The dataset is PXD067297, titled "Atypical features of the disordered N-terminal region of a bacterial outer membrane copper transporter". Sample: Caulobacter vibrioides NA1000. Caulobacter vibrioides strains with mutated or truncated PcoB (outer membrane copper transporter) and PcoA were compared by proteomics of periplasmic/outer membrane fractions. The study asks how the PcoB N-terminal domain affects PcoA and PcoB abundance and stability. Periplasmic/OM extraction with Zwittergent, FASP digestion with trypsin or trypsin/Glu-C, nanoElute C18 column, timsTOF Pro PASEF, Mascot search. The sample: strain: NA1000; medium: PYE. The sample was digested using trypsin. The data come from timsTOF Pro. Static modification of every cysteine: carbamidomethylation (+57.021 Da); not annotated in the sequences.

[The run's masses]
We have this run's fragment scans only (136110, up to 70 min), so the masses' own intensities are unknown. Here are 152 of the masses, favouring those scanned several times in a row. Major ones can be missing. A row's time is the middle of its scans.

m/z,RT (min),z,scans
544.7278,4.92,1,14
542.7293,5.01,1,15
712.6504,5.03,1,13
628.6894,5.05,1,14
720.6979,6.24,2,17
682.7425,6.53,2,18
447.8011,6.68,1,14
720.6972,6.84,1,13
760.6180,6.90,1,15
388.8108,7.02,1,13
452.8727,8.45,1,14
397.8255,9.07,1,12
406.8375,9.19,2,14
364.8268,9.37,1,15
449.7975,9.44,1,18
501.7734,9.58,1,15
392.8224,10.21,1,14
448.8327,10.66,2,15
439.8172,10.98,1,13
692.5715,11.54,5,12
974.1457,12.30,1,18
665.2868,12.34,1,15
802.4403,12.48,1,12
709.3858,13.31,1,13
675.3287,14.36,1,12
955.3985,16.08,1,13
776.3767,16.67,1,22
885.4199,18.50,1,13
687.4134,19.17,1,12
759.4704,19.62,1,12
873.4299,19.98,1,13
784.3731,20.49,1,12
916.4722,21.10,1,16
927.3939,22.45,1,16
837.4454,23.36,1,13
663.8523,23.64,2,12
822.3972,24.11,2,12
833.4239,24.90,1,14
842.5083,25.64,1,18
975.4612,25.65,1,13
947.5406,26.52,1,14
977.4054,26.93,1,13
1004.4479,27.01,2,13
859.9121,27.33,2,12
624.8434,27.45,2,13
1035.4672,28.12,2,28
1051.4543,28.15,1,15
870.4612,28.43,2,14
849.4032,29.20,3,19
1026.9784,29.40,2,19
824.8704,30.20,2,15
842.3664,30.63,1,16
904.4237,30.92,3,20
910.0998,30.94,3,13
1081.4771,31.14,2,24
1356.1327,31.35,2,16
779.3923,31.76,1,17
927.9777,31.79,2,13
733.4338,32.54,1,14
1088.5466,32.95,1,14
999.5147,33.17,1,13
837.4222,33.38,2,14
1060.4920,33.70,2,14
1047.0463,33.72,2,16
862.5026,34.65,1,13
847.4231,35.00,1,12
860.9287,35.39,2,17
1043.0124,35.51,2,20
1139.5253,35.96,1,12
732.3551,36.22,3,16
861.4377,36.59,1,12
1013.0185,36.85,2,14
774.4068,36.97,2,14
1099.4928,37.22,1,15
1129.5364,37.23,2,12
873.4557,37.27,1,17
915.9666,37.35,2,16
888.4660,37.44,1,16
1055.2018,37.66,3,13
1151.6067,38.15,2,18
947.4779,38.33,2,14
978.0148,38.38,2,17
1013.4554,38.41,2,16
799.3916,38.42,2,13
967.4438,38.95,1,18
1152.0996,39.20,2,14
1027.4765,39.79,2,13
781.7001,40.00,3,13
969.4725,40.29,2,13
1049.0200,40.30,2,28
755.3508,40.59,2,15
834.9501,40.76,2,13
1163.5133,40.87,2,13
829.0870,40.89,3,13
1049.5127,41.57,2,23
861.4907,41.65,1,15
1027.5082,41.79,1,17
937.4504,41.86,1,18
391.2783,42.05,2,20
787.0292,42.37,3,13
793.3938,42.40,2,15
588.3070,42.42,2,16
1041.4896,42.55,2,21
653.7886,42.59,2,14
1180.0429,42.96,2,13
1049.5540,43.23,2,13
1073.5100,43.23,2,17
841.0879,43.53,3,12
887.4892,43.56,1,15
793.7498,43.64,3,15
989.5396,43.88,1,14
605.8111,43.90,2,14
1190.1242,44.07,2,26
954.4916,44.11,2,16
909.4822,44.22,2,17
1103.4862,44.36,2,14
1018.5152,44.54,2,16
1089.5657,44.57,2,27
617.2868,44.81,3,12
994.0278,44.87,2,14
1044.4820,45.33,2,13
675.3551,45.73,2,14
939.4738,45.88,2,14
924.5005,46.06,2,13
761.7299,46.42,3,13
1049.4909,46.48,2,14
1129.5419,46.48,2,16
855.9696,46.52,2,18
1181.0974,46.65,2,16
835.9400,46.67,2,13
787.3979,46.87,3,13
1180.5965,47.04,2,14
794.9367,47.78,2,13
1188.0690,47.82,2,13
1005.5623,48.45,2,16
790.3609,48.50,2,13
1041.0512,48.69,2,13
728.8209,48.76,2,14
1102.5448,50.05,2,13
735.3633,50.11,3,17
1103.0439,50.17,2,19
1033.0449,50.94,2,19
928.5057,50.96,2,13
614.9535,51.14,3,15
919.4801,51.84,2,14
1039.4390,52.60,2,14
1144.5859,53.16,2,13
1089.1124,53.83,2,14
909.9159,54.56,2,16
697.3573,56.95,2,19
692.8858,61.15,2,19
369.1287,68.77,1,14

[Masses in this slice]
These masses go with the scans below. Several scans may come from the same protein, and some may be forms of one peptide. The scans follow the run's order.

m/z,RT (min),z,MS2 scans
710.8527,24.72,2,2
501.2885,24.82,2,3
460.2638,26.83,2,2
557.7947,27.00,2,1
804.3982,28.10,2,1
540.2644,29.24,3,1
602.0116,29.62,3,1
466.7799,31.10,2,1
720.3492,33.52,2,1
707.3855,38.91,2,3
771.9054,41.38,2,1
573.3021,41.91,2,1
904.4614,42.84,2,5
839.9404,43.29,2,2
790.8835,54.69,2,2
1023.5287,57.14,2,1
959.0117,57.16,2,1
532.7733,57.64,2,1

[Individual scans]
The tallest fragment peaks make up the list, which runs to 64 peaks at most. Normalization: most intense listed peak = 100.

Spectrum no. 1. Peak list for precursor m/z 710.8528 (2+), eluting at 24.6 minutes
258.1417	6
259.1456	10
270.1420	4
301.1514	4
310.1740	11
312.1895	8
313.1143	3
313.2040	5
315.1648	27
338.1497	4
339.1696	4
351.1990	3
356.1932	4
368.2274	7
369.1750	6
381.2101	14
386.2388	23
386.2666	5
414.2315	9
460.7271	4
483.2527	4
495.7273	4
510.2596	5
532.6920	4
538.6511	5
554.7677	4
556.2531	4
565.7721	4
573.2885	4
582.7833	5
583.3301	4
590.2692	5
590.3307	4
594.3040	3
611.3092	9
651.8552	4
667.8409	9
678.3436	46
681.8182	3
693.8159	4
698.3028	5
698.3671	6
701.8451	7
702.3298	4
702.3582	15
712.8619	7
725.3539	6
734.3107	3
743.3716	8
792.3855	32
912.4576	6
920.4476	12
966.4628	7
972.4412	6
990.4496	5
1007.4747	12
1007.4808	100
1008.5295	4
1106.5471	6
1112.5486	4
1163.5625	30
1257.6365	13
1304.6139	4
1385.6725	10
ID: SGLGVSQNPAEAYK - almost certain, 99%
From: Localization factor PodJL (podJ, B8GXA0)
Peak assignments: 258.14 = b3 | 310.17 = y2 | 315.16 = b4 | 369.18 = int. PAEA | 381.21 = y3 | 386.24 = a5 | 414.23 = b5 | 460.73 = y8 2+ | 483.25 = b6-H2O | 495.73 = y9-NH3 2+ | 510.26 = y4 | 573.29 = y11-H2O 2+ | 611.31 = b7-H2O | 678.34 = y6 | 701.85 = parent-H2O 2+ | 702.33 = parent-NH3 2+ | 725.35 = b8-H2O | 743.37 = b8 | 792.39 = y7 | 920.45 = y8 | 990.45 = y9-NH3 | 1007.48 = y9 | 1106.55 = y10 | 1163.56 = y11

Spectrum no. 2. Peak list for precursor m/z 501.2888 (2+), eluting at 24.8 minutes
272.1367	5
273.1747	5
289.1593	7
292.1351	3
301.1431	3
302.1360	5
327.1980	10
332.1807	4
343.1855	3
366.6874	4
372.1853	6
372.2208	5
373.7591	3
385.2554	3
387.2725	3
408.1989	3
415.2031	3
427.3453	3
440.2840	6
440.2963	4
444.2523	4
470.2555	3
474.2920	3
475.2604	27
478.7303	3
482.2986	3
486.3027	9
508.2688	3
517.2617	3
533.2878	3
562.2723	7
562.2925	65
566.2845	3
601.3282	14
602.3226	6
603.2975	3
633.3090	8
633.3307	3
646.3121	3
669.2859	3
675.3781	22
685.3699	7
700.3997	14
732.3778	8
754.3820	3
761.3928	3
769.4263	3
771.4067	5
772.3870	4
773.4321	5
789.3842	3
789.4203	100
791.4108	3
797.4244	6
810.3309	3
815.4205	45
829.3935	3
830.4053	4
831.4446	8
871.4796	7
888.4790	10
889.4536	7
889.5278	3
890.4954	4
ID: IVNISSVGGR - almost certain, 99%
From: 11-cis retinol dehydrogenase (CCNA_02954, A0A0H3CB30)
Peak assignments: 272.14 = y3-NH3 | 289.16 = y3 | 327.20 = b3 | 440.28 = b4 | 475.26 = y5 | 562.29 = y6 | 675.38 = y7 | 771.41 = y8-H2O | 772.39 = y8-NH3 | 789.42 = y8 | 871.48 = y9-NH3 | 888.48 = y9

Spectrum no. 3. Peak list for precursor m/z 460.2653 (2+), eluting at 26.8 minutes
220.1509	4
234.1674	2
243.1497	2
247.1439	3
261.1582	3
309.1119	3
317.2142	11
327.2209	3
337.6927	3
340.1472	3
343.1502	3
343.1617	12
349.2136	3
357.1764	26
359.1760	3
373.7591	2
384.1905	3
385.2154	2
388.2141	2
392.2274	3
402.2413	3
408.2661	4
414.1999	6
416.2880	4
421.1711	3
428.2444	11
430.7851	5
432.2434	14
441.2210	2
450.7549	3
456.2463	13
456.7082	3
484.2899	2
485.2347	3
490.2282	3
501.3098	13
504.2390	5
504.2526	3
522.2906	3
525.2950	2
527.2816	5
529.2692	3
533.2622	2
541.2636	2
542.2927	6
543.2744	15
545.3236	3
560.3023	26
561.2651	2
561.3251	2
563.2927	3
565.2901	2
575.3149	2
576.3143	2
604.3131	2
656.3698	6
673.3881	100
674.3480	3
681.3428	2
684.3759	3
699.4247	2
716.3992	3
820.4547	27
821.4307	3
ID: VFIQDVAK - almost certain, 99%
From: Type II secretion pathway protein D (pulD, A0A0H3C3Y1)
Peak assignments: 247.14 = b2 | 261.16 = int. FI | 317.21 = y3 | 343.16 = int. QDV | 357.18 = int. IQD | 414.20 = int. QDVA | 432.24 = y4 | 456.25 = int. IQDV | 542.29 = y5-H2O | 543.27 = y5-NH3 | 560.30 = y5 | 673.39 = y6 | 684.38 = b6-H2O | 820.45 = y7

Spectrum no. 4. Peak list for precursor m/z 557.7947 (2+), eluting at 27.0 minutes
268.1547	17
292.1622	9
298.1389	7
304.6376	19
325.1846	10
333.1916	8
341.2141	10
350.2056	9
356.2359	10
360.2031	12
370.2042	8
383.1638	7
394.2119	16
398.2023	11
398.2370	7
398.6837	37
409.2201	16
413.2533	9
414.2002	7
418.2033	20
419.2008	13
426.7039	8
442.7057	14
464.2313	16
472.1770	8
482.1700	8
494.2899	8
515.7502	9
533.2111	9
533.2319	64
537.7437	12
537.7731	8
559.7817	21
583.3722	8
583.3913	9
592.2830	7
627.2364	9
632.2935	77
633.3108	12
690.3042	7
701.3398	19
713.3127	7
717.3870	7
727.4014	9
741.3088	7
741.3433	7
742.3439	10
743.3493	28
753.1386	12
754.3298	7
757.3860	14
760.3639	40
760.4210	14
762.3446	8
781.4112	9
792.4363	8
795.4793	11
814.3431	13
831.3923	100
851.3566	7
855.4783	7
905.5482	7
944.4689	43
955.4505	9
ID: GLLAQVDQDR - almost certain, 99%
From: Type II secretion pathway protein D (pulD, A0A0H3C3Y1)
Peak assignments: 414.20 = int. AQVD | 418.20 = y3 | 464.23 = y8-NH3 2+ | 533.23 = y4 | 632.29 = y5 | 742.34 = y6-H2O | 760.36 = y6 | 831.39 = y7 | 944.47 = y8

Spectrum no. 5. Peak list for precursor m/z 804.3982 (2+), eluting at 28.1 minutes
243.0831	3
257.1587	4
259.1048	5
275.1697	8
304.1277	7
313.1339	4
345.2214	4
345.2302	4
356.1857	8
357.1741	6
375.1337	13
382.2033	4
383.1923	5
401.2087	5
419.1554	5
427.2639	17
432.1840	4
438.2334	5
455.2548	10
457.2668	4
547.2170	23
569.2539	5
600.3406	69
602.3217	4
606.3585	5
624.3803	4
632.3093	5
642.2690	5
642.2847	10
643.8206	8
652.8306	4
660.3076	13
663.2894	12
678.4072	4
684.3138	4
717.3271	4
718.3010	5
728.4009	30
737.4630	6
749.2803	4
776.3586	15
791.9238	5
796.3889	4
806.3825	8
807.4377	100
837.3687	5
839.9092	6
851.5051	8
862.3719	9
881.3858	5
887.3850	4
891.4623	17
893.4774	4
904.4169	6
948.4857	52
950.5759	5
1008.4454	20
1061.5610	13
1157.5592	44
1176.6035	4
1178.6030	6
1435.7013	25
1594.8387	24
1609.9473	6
ID: TAMQDLGYQPSAVAR - almost certain, 99%
From: LacI-family transcriptional regulator (CCNA_01020, A0A0H3C5A4)
Peak assignments: 304.13 = b3 | 345.22 = y3 | 356.19 = y7-NH3 2+ | 357.17 = int. QDL | 375.13 = int. MQD | 432.18 = b4 | 547.22 = b5 | 600.34 = y6 | 632.31 = a6 | 642.28 = b6-H2O | 643.82 = y12-H2O 2+ | 652.83 = y12 2+ | 660.31 = b6 | 717.33 = b7 | 728.40 = y7 | 862.37 = b8-H2O | 891.46 = y8 | 948.49 = y9 | 1008.45 = b9 | 1061.56 = y10 | 1176.60 = y11 | 1435.70 = y13

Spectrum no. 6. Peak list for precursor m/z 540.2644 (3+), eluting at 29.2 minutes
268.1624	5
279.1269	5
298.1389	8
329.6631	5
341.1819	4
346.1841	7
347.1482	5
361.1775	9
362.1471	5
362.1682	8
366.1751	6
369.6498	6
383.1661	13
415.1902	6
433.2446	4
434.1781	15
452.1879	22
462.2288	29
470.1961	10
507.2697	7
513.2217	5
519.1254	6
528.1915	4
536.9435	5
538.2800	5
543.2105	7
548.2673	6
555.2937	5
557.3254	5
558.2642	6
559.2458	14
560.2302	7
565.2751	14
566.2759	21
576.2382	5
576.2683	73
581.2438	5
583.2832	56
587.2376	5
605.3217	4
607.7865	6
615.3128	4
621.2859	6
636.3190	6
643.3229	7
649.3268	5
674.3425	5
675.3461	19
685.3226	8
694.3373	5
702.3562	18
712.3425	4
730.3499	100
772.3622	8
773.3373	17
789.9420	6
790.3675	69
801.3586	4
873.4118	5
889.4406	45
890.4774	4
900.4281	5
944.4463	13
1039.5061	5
ID: SHASSLFVDVNTDAR - almost certain, 99%
From: Uncharacterized protein (CCNA_01026, A0A0H3C6A8)
Peak assignments: 329.66 = y6-NH3 2+ | 361.18 = y3 | 362.17 = int. FVD | 383.17 = b4 | 452.19 = b5-H2O | 462.23 = y4 | 470.20 = b5 | 558.26 = y5-H2O | 559.25 = y5-NH3 | 565.28 = b6-H2O | 576.27 = y5 | 583.28 = b6 | 621.29 = b12-NH3 2+ | 675.35 = y6 | 702.36 = a7 | 712.34 = b7-H2O | 730.35 = b7 | 772.36 = y7-H2O | 773.34 = y7-NH3 | 790.37 = y7 | 889.44 = y8 | 944.45 = b9

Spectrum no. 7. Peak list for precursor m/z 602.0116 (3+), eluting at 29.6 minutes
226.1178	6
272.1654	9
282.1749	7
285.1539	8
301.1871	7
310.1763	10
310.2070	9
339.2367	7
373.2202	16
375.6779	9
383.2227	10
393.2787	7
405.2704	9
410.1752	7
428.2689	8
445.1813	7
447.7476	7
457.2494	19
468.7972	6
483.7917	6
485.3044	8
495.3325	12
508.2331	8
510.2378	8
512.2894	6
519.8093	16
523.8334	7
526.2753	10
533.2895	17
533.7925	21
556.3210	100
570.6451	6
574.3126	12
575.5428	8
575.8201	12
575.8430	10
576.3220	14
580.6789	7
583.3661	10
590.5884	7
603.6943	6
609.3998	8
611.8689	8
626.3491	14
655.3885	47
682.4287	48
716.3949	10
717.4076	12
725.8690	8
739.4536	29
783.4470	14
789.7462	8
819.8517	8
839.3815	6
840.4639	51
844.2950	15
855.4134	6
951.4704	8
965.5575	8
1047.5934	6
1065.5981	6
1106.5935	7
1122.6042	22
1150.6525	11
ID: MLKPLVGPQGQVVANPR - almost certain, 99%
From: Type II secretion pathway protein D (pulD, A0A0H3C3Y1)
Peak assignments: 226.12 = int. PQ | 285.15 = int. GQV | 339.24 = int. LKP | 373.22 = b3 | 457.25 = y4 | 533.29 = y10 2+ | 533.79 = y10 2+ M+1 | 556.32 = y5 | 583.37 = b5 | 655.39 = y6 | 682.43 = b6 | 716.39 = y14 2+ | 739.45 = b7 | 783.45 = y7 | 840.46 = y8 | 1065.60 = y10 | 1122.60 = y11

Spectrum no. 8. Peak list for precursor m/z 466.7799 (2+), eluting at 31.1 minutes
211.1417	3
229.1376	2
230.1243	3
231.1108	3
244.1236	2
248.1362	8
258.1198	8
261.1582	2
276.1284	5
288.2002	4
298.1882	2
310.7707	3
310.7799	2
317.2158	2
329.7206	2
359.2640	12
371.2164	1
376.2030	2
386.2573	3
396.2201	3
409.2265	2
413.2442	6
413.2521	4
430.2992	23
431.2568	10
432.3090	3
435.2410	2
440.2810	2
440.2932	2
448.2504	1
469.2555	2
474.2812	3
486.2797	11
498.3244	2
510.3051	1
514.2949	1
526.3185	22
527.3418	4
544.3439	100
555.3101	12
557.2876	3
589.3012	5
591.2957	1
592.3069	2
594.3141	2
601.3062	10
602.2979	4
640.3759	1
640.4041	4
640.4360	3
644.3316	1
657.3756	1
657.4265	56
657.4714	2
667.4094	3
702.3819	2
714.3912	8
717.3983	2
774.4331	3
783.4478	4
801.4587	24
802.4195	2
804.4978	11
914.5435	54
ID: FGAIINAVK - highly likely, 95%
From: Type II secretion pathway protein D (pulD, A0A0H3C3Y1)
Peak assignments: 248.14 = a3 | 258.12 = b3-H2O | 317.22 = y3 | 413.25 = y4-H2O | 431.26 = y4 | 544.34 = y5 | 640.40 = y6-NH3 | 657.43 = y6

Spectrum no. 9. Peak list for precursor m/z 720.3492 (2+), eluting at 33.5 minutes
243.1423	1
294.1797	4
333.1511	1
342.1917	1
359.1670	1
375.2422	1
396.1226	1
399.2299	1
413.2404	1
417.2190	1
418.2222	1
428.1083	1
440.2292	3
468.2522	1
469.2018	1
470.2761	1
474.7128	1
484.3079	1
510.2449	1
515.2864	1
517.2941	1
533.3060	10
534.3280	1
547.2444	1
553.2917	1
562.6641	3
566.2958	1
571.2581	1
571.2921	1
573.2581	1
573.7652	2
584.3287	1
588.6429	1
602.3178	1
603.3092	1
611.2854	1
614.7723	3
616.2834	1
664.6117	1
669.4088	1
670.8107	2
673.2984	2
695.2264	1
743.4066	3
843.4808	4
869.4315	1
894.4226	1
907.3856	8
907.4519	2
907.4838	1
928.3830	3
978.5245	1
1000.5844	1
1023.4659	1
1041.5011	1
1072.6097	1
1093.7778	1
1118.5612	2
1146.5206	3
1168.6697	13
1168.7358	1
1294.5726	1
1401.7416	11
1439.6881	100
ID: VLADIAGNDPAAFK and a potassium ion in place of a proton (+37.956 Da), position not fixed by the fragments - about even, 40%
From: Large ribosomal subunit protein bL20 (rplT, B8H308), if the peptide is right
Peak assignments: 294.18 = y2 | 533.31 = y5 | 670.81 = y13 2+ | 907.39 = b9 | 928.38 = y9 | 1023.47 = y10-H2O | 1146.52 = b12 | 1439.69 = parent

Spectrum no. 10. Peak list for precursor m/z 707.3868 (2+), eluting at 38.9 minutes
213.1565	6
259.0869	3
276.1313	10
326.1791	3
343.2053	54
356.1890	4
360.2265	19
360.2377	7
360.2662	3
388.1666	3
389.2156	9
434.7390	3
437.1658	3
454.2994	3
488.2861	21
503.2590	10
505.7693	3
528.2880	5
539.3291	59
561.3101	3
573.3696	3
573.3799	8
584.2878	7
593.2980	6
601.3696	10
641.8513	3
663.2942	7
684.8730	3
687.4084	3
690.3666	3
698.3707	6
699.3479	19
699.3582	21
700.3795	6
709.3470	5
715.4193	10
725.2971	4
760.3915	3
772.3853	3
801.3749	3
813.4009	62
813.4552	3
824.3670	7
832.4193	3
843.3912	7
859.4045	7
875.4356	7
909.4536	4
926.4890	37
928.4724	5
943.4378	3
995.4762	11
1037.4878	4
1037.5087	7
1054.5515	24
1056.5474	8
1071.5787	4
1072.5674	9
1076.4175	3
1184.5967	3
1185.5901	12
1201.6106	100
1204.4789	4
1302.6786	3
ID: IVFQLNCPVPAR - almost certain, 99%
From: Uncharacterized protein (CCNA_01026, A0A0H3C6A8)
Peak assignments: 213.16 = b2 | 276.13 = int. FQ | 326.18 = y3-NH3 | 343.21 = y3 | 356.19 = int. QLN | 360.23 = b3 | 388.17 = int. LNC | 389.22 = int. FQL | 488.29 = b4 | 503.26 = int. FQLN | 539.33 = y5 | 601.37 = b5 | 698.37 = parent-H2O 2+ | 699.36 = y6 | 715.42 = b6 | 813.40 = y7 | 875.44 = b7 | 909.45 = y8-NH3 | 926.49 = y8 | 1037.51 = y9-NH3 | 1054.55 = y9 | 1071.58 = b9 | 1184.60 = y10-NH3 | 1201.61 = y10

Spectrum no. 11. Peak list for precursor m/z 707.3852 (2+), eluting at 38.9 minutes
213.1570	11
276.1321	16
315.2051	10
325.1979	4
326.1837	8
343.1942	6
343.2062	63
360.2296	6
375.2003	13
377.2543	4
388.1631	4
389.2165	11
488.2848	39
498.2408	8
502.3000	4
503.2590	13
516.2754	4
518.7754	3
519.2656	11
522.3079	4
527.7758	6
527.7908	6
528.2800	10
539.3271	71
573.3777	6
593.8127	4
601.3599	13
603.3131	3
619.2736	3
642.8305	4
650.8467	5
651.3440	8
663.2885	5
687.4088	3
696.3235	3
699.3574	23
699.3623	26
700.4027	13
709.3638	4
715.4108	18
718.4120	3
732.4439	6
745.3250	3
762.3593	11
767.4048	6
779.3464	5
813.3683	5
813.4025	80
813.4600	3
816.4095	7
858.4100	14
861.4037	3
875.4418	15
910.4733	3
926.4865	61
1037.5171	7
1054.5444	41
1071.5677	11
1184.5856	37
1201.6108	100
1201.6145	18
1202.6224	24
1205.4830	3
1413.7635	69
The same precursor as scan 10 and at about the same time. Shared peaks include that scan's b9, y3, y5, y6, y7, y8, y9 and y10.
ID: IVFQLNCPVPAR - almost certain, 99%
From: Uncharacterized protein (CCNA_01026, A0A0H3C6A8)
Peak assignments: 213.16 = b2 | 276.13 = int. FQ | 325.20 = y3-H2O | 326.18 = y3-NH3 | 343.21 = y3 | 360.23 = b3 | 375.20 = int. VFQ | 388.16 = int. LNC | 389.22 = int. FQL | 488.28 = b4 | 503.26 = int. FQLN | 519.27 = y9-NH3 2+ | 522.31 = y5-NH3 | 527.78 = y9 2+ | 539.33 = y5 | 573.38 = a5 | 601.36 = b5 | 650.85 = y11 2+ | 651.34 = y11 2+ M+1 | 699.36 = y6 | 715.41 = b6 | 813.40 = y7 | 858.41 = b7-NH3 | 875.44 = b7 | 926.49 = y8 | 1037.52 = y9-NH3 | 1054.54 = y9 | 1071.57 = b9 | 1184.59 = y10-NH3 | 1201.61 = y10 | 1202.62 = y10 M+1 | 1413.76 = parent

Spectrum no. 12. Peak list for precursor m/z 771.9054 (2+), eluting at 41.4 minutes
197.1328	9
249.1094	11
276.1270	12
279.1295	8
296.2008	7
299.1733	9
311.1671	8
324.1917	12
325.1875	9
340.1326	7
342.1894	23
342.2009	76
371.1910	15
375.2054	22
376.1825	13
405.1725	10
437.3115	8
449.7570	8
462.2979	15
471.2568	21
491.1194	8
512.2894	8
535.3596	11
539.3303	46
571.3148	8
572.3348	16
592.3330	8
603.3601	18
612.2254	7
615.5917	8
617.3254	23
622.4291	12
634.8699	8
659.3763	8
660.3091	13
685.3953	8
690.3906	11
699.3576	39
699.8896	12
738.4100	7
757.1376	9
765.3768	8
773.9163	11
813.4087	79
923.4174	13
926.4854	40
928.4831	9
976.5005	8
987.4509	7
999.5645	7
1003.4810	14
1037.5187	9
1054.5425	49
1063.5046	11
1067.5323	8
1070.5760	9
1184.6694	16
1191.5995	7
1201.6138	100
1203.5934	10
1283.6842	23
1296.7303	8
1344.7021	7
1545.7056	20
Compared with scan 10, this peptide measures about 129.04 Da heavier. Recurring here: that scan's y5, y6, y7, y8, y9 and y10. Shifted by that mass: scan 10's b2 to 342.20 (b3 here), b4 to 617.33 (b5 here).
ID: EIVFQLNCPVPAR - almost certain, 99%
From: Uncharacterized protein (CCNA_01026, A0A0H3C6A8)
Peak assignments: 324.19 = b3-H2O | 342.20 = b3 | 471.26 = b4-H2O | 539.33 = y5 | 617.33 = b5 | 699.36 = y6 | 813.41 = y7 | 926.49 = y8 | 987.45 = b8-NH3 | 1037.52 = y9-NH3 | 1054.54 = y9 | 1201.61 = y10

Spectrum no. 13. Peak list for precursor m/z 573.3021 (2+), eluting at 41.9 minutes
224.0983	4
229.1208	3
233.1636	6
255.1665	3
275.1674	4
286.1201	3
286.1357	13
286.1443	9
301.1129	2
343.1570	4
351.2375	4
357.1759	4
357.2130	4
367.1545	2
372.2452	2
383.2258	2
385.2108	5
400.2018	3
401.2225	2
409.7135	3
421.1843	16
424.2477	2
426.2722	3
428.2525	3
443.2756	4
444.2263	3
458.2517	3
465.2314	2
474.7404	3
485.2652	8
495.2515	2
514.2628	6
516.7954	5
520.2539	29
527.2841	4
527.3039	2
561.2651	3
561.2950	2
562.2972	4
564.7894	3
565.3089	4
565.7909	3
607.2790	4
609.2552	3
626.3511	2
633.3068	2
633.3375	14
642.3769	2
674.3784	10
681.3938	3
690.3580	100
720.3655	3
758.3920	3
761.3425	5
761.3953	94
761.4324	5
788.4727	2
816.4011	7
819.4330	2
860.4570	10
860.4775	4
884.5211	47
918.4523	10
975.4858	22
ID: GLDVAGIVMDR - almost certain, 99%
From: Large ribosomal subunit protein bL20 (rplT, B8H308)
Peak assignments: 286.14 = b3 | 357.21 = a4 | 385.21 = b4 | 401.22 = int. GIVM | 421.18 = y3 | 495.25 = b6-H2O | 520.25 = y4 | 564.79 = parent-NH3 2+ | 626.35 = b7 | 633.34 = y5 | 690.36 = y6 | 761.40 = y7 | 860.46 = y8 | 975.49 = y9

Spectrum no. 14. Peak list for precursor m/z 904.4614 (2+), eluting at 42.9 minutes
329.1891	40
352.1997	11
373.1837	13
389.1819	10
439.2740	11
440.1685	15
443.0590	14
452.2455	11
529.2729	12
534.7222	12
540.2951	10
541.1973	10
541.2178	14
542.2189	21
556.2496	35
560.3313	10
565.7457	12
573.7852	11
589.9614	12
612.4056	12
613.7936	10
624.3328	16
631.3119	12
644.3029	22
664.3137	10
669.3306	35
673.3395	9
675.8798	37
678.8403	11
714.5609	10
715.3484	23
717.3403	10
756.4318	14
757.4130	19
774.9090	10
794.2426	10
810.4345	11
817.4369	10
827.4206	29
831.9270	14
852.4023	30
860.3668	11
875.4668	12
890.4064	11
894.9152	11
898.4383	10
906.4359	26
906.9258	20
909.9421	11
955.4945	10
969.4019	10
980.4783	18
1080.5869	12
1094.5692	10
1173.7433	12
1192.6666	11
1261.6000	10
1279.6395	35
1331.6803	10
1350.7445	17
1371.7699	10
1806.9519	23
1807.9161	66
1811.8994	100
ID: VGCVIDAIKPTLTYEE - highly likely, 85%
From: Uncharacterized protein (CCNA_01026, A0A0H3C6A8)
Peak assignments: 440.17 = y3 | 529.27 = b5 | 541.22 = y4 | 631.31 = y11-H2O 2+ | 644.30 = b6 | 675.88 = b13-H2O 2+ | 715.35 = b7 | 757.41 = b14-H2O 2+ | 852.40 = y7 | 980.48 = y8 | 1279.64 = y11 | 1350.74 = b13-H2O | 1807.92 = parent

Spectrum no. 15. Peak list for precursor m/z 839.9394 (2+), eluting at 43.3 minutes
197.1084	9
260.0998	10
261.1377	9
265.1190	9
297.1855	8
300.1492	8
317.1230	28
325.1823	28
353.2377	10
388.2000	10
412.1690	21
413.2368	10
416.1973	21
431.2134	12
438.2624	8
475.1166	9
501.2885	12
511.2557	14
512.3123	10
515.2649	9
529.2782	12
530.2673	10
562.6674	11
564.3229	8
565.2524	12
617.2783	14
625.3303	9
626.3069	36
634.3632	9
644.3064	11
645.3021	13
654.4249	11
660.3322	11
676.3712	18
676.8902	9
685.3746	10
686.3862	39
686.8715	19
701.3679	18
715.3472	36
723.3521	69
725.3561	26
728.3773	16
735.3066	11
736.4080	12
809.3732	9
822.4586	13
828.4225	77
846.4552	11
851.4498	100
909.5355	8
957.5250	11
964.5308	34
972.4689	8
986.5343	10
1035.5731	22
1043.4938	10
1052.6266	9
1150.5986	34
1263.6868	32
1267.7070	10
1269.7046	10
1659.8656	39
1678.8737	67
Against scan 14, this peptide measures about 129.04 Da lighter. The peaks in common include scan 14's b5, b6 and b7. Shifted by that mass: that scan's y4 to 412.17 (y3 here), y7 to 723.35 (y6 here), y8 to 851.45 (y7 here), y11 to 1150.60 (y10 here).
ID: VGCVIDAIKPTLTYE - almost certain, 99%
From: Uncharacterized protein (CCNA_01026, A0A0H3C6A8)
Peak assignments: 265.12 = int. TY | 317.12 = b3 | 388.20 = a4 | 412.17 = y3 | 413.24 = int. IDAI | 416.20 = b4 | 501.29 = a5 | 529.28 = b5 | 626.31 = y5 | 634.36 = b12 2+ | 644.31 = b6 | 676.37 = b13-NH3 2+ | 715.35 = b7 | 723.35 = y6 | 828.42 = b8 | 851.45 = y7 | 964.53 = y8 | 1035.57 = y9 | 1150.60 = y10 | 1263.69 = y11 | 1267.71 = b12 | 1678.87 = parent

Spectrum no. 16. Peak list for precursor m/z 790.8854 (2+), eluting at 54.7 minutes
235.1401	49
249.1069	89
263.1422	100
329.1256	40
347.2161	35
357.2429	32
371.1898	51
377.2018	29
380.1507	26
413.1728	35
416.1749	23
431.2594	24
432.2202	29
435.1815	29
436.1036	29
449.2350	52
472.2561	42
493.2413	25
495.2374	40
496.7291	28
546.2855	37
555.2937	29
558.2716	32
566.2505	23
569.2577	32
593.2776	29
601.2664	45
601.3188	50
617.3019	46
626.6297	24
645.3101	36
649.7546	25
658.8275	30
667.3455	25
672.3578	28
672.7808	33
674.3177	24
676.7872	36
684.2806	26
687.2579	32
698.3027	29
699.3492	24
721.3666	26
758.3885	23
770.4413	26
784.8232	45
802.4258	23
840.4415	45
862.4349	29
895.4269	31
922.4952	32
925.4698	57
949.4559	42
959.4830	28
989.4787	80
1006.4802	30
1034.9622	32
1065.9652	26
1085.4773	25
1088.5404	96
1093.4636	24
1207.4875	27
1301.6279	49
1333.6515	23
ID: YVVSPSPMQVLMTE - almost certain, 99%
From: 11-cis retinol dehydrogenase (CCNA_02954, A0A0H3CB30)
Peak assignments: 235.14 = a2 | 249.11 = y2 | 263.14 = b2 | 371.19 = int. VSPS | 380.15 = y3 | 449.24 = b4 | 472.26 = int. MQVL | 493.24 = y4 | 546.29 = b5 | 989.48 = b9 | 1088.54 = b10 | 1301.63 = y12-NH3

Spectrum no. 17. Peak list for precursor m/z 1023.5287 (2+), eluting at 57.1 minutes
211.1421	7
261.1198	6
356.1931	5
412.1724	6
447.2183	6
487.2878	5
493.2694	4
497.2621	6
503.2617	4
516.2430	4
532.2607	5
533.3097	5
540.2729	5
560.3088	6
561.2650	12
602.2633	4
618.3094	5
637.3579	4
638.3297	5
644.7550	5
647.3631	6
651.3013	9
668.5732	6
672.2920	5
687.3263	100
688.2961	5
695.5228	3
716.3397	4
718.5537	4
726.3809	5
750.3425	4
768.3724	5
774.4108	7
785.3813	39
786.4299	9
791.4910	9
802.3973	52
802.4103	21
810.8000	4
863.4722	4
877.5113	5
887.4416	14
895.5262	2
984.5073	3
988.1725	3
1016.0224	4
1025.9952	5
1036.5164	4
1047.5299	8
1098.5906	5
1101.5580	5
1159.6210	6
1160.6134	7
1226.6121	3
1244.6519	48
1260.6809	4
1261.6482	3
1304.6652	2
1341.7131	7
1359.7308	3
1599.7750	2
ID: ADFLNQLPFLTVPDQAKE - highly likely, 85%
From: Uncharacterized protein (CCNA_01026, A0A0H3C6A8)
Peak assignments: 211.14 = int. LP | 356.19 = int. LNQ | 447.22 = b4 | 503.26 = int. FLNQ | 561.27 = b5 | 672.29 = b6-NH3 | 687.33 = y6 | 774.41 = a7 | 785.38 = b7-NH3 | 802.41 = b7 | 887.44 = y8 | 1159.62 = b10 | 1244.65 = y11 | 1260.68 = b11 | 1341.71 = b12-H2O | 1359.73 = b12

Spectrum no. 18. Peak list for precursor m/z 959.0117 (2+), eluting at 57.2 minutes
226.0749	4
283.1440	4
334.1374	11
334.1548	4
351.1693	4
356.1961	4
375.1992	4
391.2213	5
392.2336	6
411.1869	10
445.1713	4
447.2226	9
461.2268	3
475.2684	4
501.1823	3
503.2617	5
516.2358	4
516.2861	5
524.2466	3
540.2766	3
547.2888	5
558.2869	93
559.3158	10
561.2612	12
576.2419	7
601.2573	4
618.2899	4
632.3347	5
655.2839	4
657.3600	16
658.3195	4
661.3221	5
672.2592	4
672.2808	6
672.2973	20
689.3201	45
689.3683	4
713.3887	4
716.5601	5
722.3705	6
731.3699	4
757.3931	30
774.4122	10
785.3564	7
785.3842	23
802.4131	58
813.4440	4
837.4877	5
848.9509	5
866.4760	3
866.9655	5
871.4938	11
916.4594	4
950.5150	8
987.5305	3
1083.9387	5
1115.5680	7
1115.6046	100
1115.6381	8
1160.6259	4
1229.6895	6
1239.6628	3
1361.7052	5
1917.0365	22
Against scan 17, the neutral mass is about 129.03 Da lighter. The peaks in common include scan 17's b4, b5 and b7. Moved by the same mass: scan 17's y6 to 558.29 (y5 here), y11 to 1115.60 (y10 here).
ID: ADFLNQLPFLTVPDQAK - almost certain, 99%
From: Uncharacterized protein (CCNA_01026, A0A0H3C6A8)
Peak assignments: 334.14 = b3 | 375.20 = int. FLN | 447.22 = b4 | 461.23 = y4 | 503.26 = int. FLNQ | 540.28 = y5-H2O | 558.29 = y5 | 561.26 = b5 | 657.36 = y6 | 672.30 = b6-NH3 | 689.32 = b6 | 774.41 = a7 | 785.38 = b7-NH3 | 802.41 = b7 | 871.49 = y8 | 950.52 = parent-NH3 2+ | 1115.60 = y10

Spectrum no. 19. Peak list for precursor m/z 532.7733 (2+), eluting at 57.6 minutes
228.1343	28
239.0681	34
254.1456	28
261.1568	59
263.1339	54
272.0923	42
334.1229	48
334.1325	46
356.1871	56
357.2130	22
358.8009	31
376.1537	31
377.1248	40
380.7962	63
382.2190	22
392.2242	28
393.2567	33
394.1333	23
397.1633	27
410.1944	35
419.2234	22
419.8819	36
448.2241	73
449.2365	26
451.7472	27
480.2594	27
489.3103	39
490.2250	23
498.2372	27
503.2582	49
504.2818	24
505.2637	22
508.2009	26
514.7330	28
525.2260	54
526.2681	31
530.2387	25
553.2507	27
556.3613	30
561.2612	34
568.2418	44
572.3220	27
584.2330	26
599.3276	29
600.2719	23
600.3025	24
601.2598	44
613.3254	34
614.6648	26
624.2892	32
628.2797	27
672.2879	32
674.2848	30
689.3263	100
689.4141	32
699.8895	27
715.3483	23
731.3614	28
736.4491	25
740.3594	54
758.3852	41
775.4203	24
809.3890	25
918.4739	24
ID: ADFLNQLPF - about even, 45%
From: Uncharacterized protein (CCNA_01026, A0A0H3C6A8), if the peptide is right
Peak assignments: 263.13 = y2 | 504.28 = y4 | 561.26 = b5 | 672.29 = b6-NH3 | 689.33 = b6

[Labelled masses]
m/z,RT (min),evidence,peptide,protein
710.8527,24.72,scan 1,SGLGVSQNPAEAYK,podJ
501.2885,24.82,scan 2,IVNISSVGGR,11-cis retinol dehydrogenase (A0A0H3CB30)
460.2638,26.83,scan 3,VFIQDVAK,pulD
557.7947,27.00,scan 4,GLLAQVDQDR,pulD
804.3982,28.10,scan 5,TAMQDLGYQPSAVAR,LacI-family transcriptional regulator (A0A0H3C5A4)
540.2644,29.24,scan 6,SHASSLFVDVNTDAR,Uncharacterized protein (A0A0H3C6A8)
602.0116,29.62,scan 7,MLKPLVGPQGQVVANPR,pulD
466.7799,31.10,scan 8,FGAIINAVK,pulD
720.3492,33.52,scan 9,"VLADIAGNDPAAFK and a potassium ion in place of a proton (+37.956 Da), position not fixed by the fragments (only a guess)","rplT, if the peptide is right"
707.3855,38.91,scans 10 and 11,IVFQLNCPVPAR,Uncharacterized protein (A0A0H3C6A8)
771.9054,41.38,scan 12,EIVFQLNCPVPAR,Uncharacterized protein (A0A0H3C6A8)
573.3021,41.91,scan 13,GLDVAGIVMDR,rplT
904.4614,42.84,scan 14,VGCVIDAIKPTLTYEE,Uncharacterized protein (A0A0H3C6A8)
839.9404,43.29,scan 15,VGCVIDAIKPTLTYE,Uncharacterized protein (A0A0H3C6A8)
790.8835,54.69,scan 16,YVVSPSPMQVLMTE,11-cis retinol dehydrogenase (A0A0H3CB30)
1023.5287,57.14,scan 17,ADFLNQLPFLTVPDQAKE,Uncharacterized protein (A0A0H3C6A8)
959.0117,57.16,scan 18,ADFLNQLPFLTVPDQAK,Uncharacterized protein (A0A0H3C6A8)
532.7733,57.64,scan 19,ADFLNQLPF (only a guess),"Uncharacterized protein (A0A0H3C6A8), if the peptide is right"

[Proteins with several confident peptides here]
- Scans 2 and 16: 2 peptides of 11-cis retinol dehydrogenase (CCNA_02954, A0A0H3CB30). These scans cover residues 139-148 and 252-265 of its 283 residues.
- Scans 3, 4, 7 and 8: 4 peptides of Type II secretion pathway protein D (pulD, A0A0H3C3Y1). These scans cover residues 46-53, 142-158, 176-185 and 460-468 of its 687 residues.
- Scans 6, 10, 11, 12, 14, 15, 17 and 18: 7 peptides of Uncharacterized protein (CCNA_01026, A0A0H3C6A8). These scans cover residues 108-123, 126-155 and 192-206 of its 239 residues. Scan 19 may belong here too.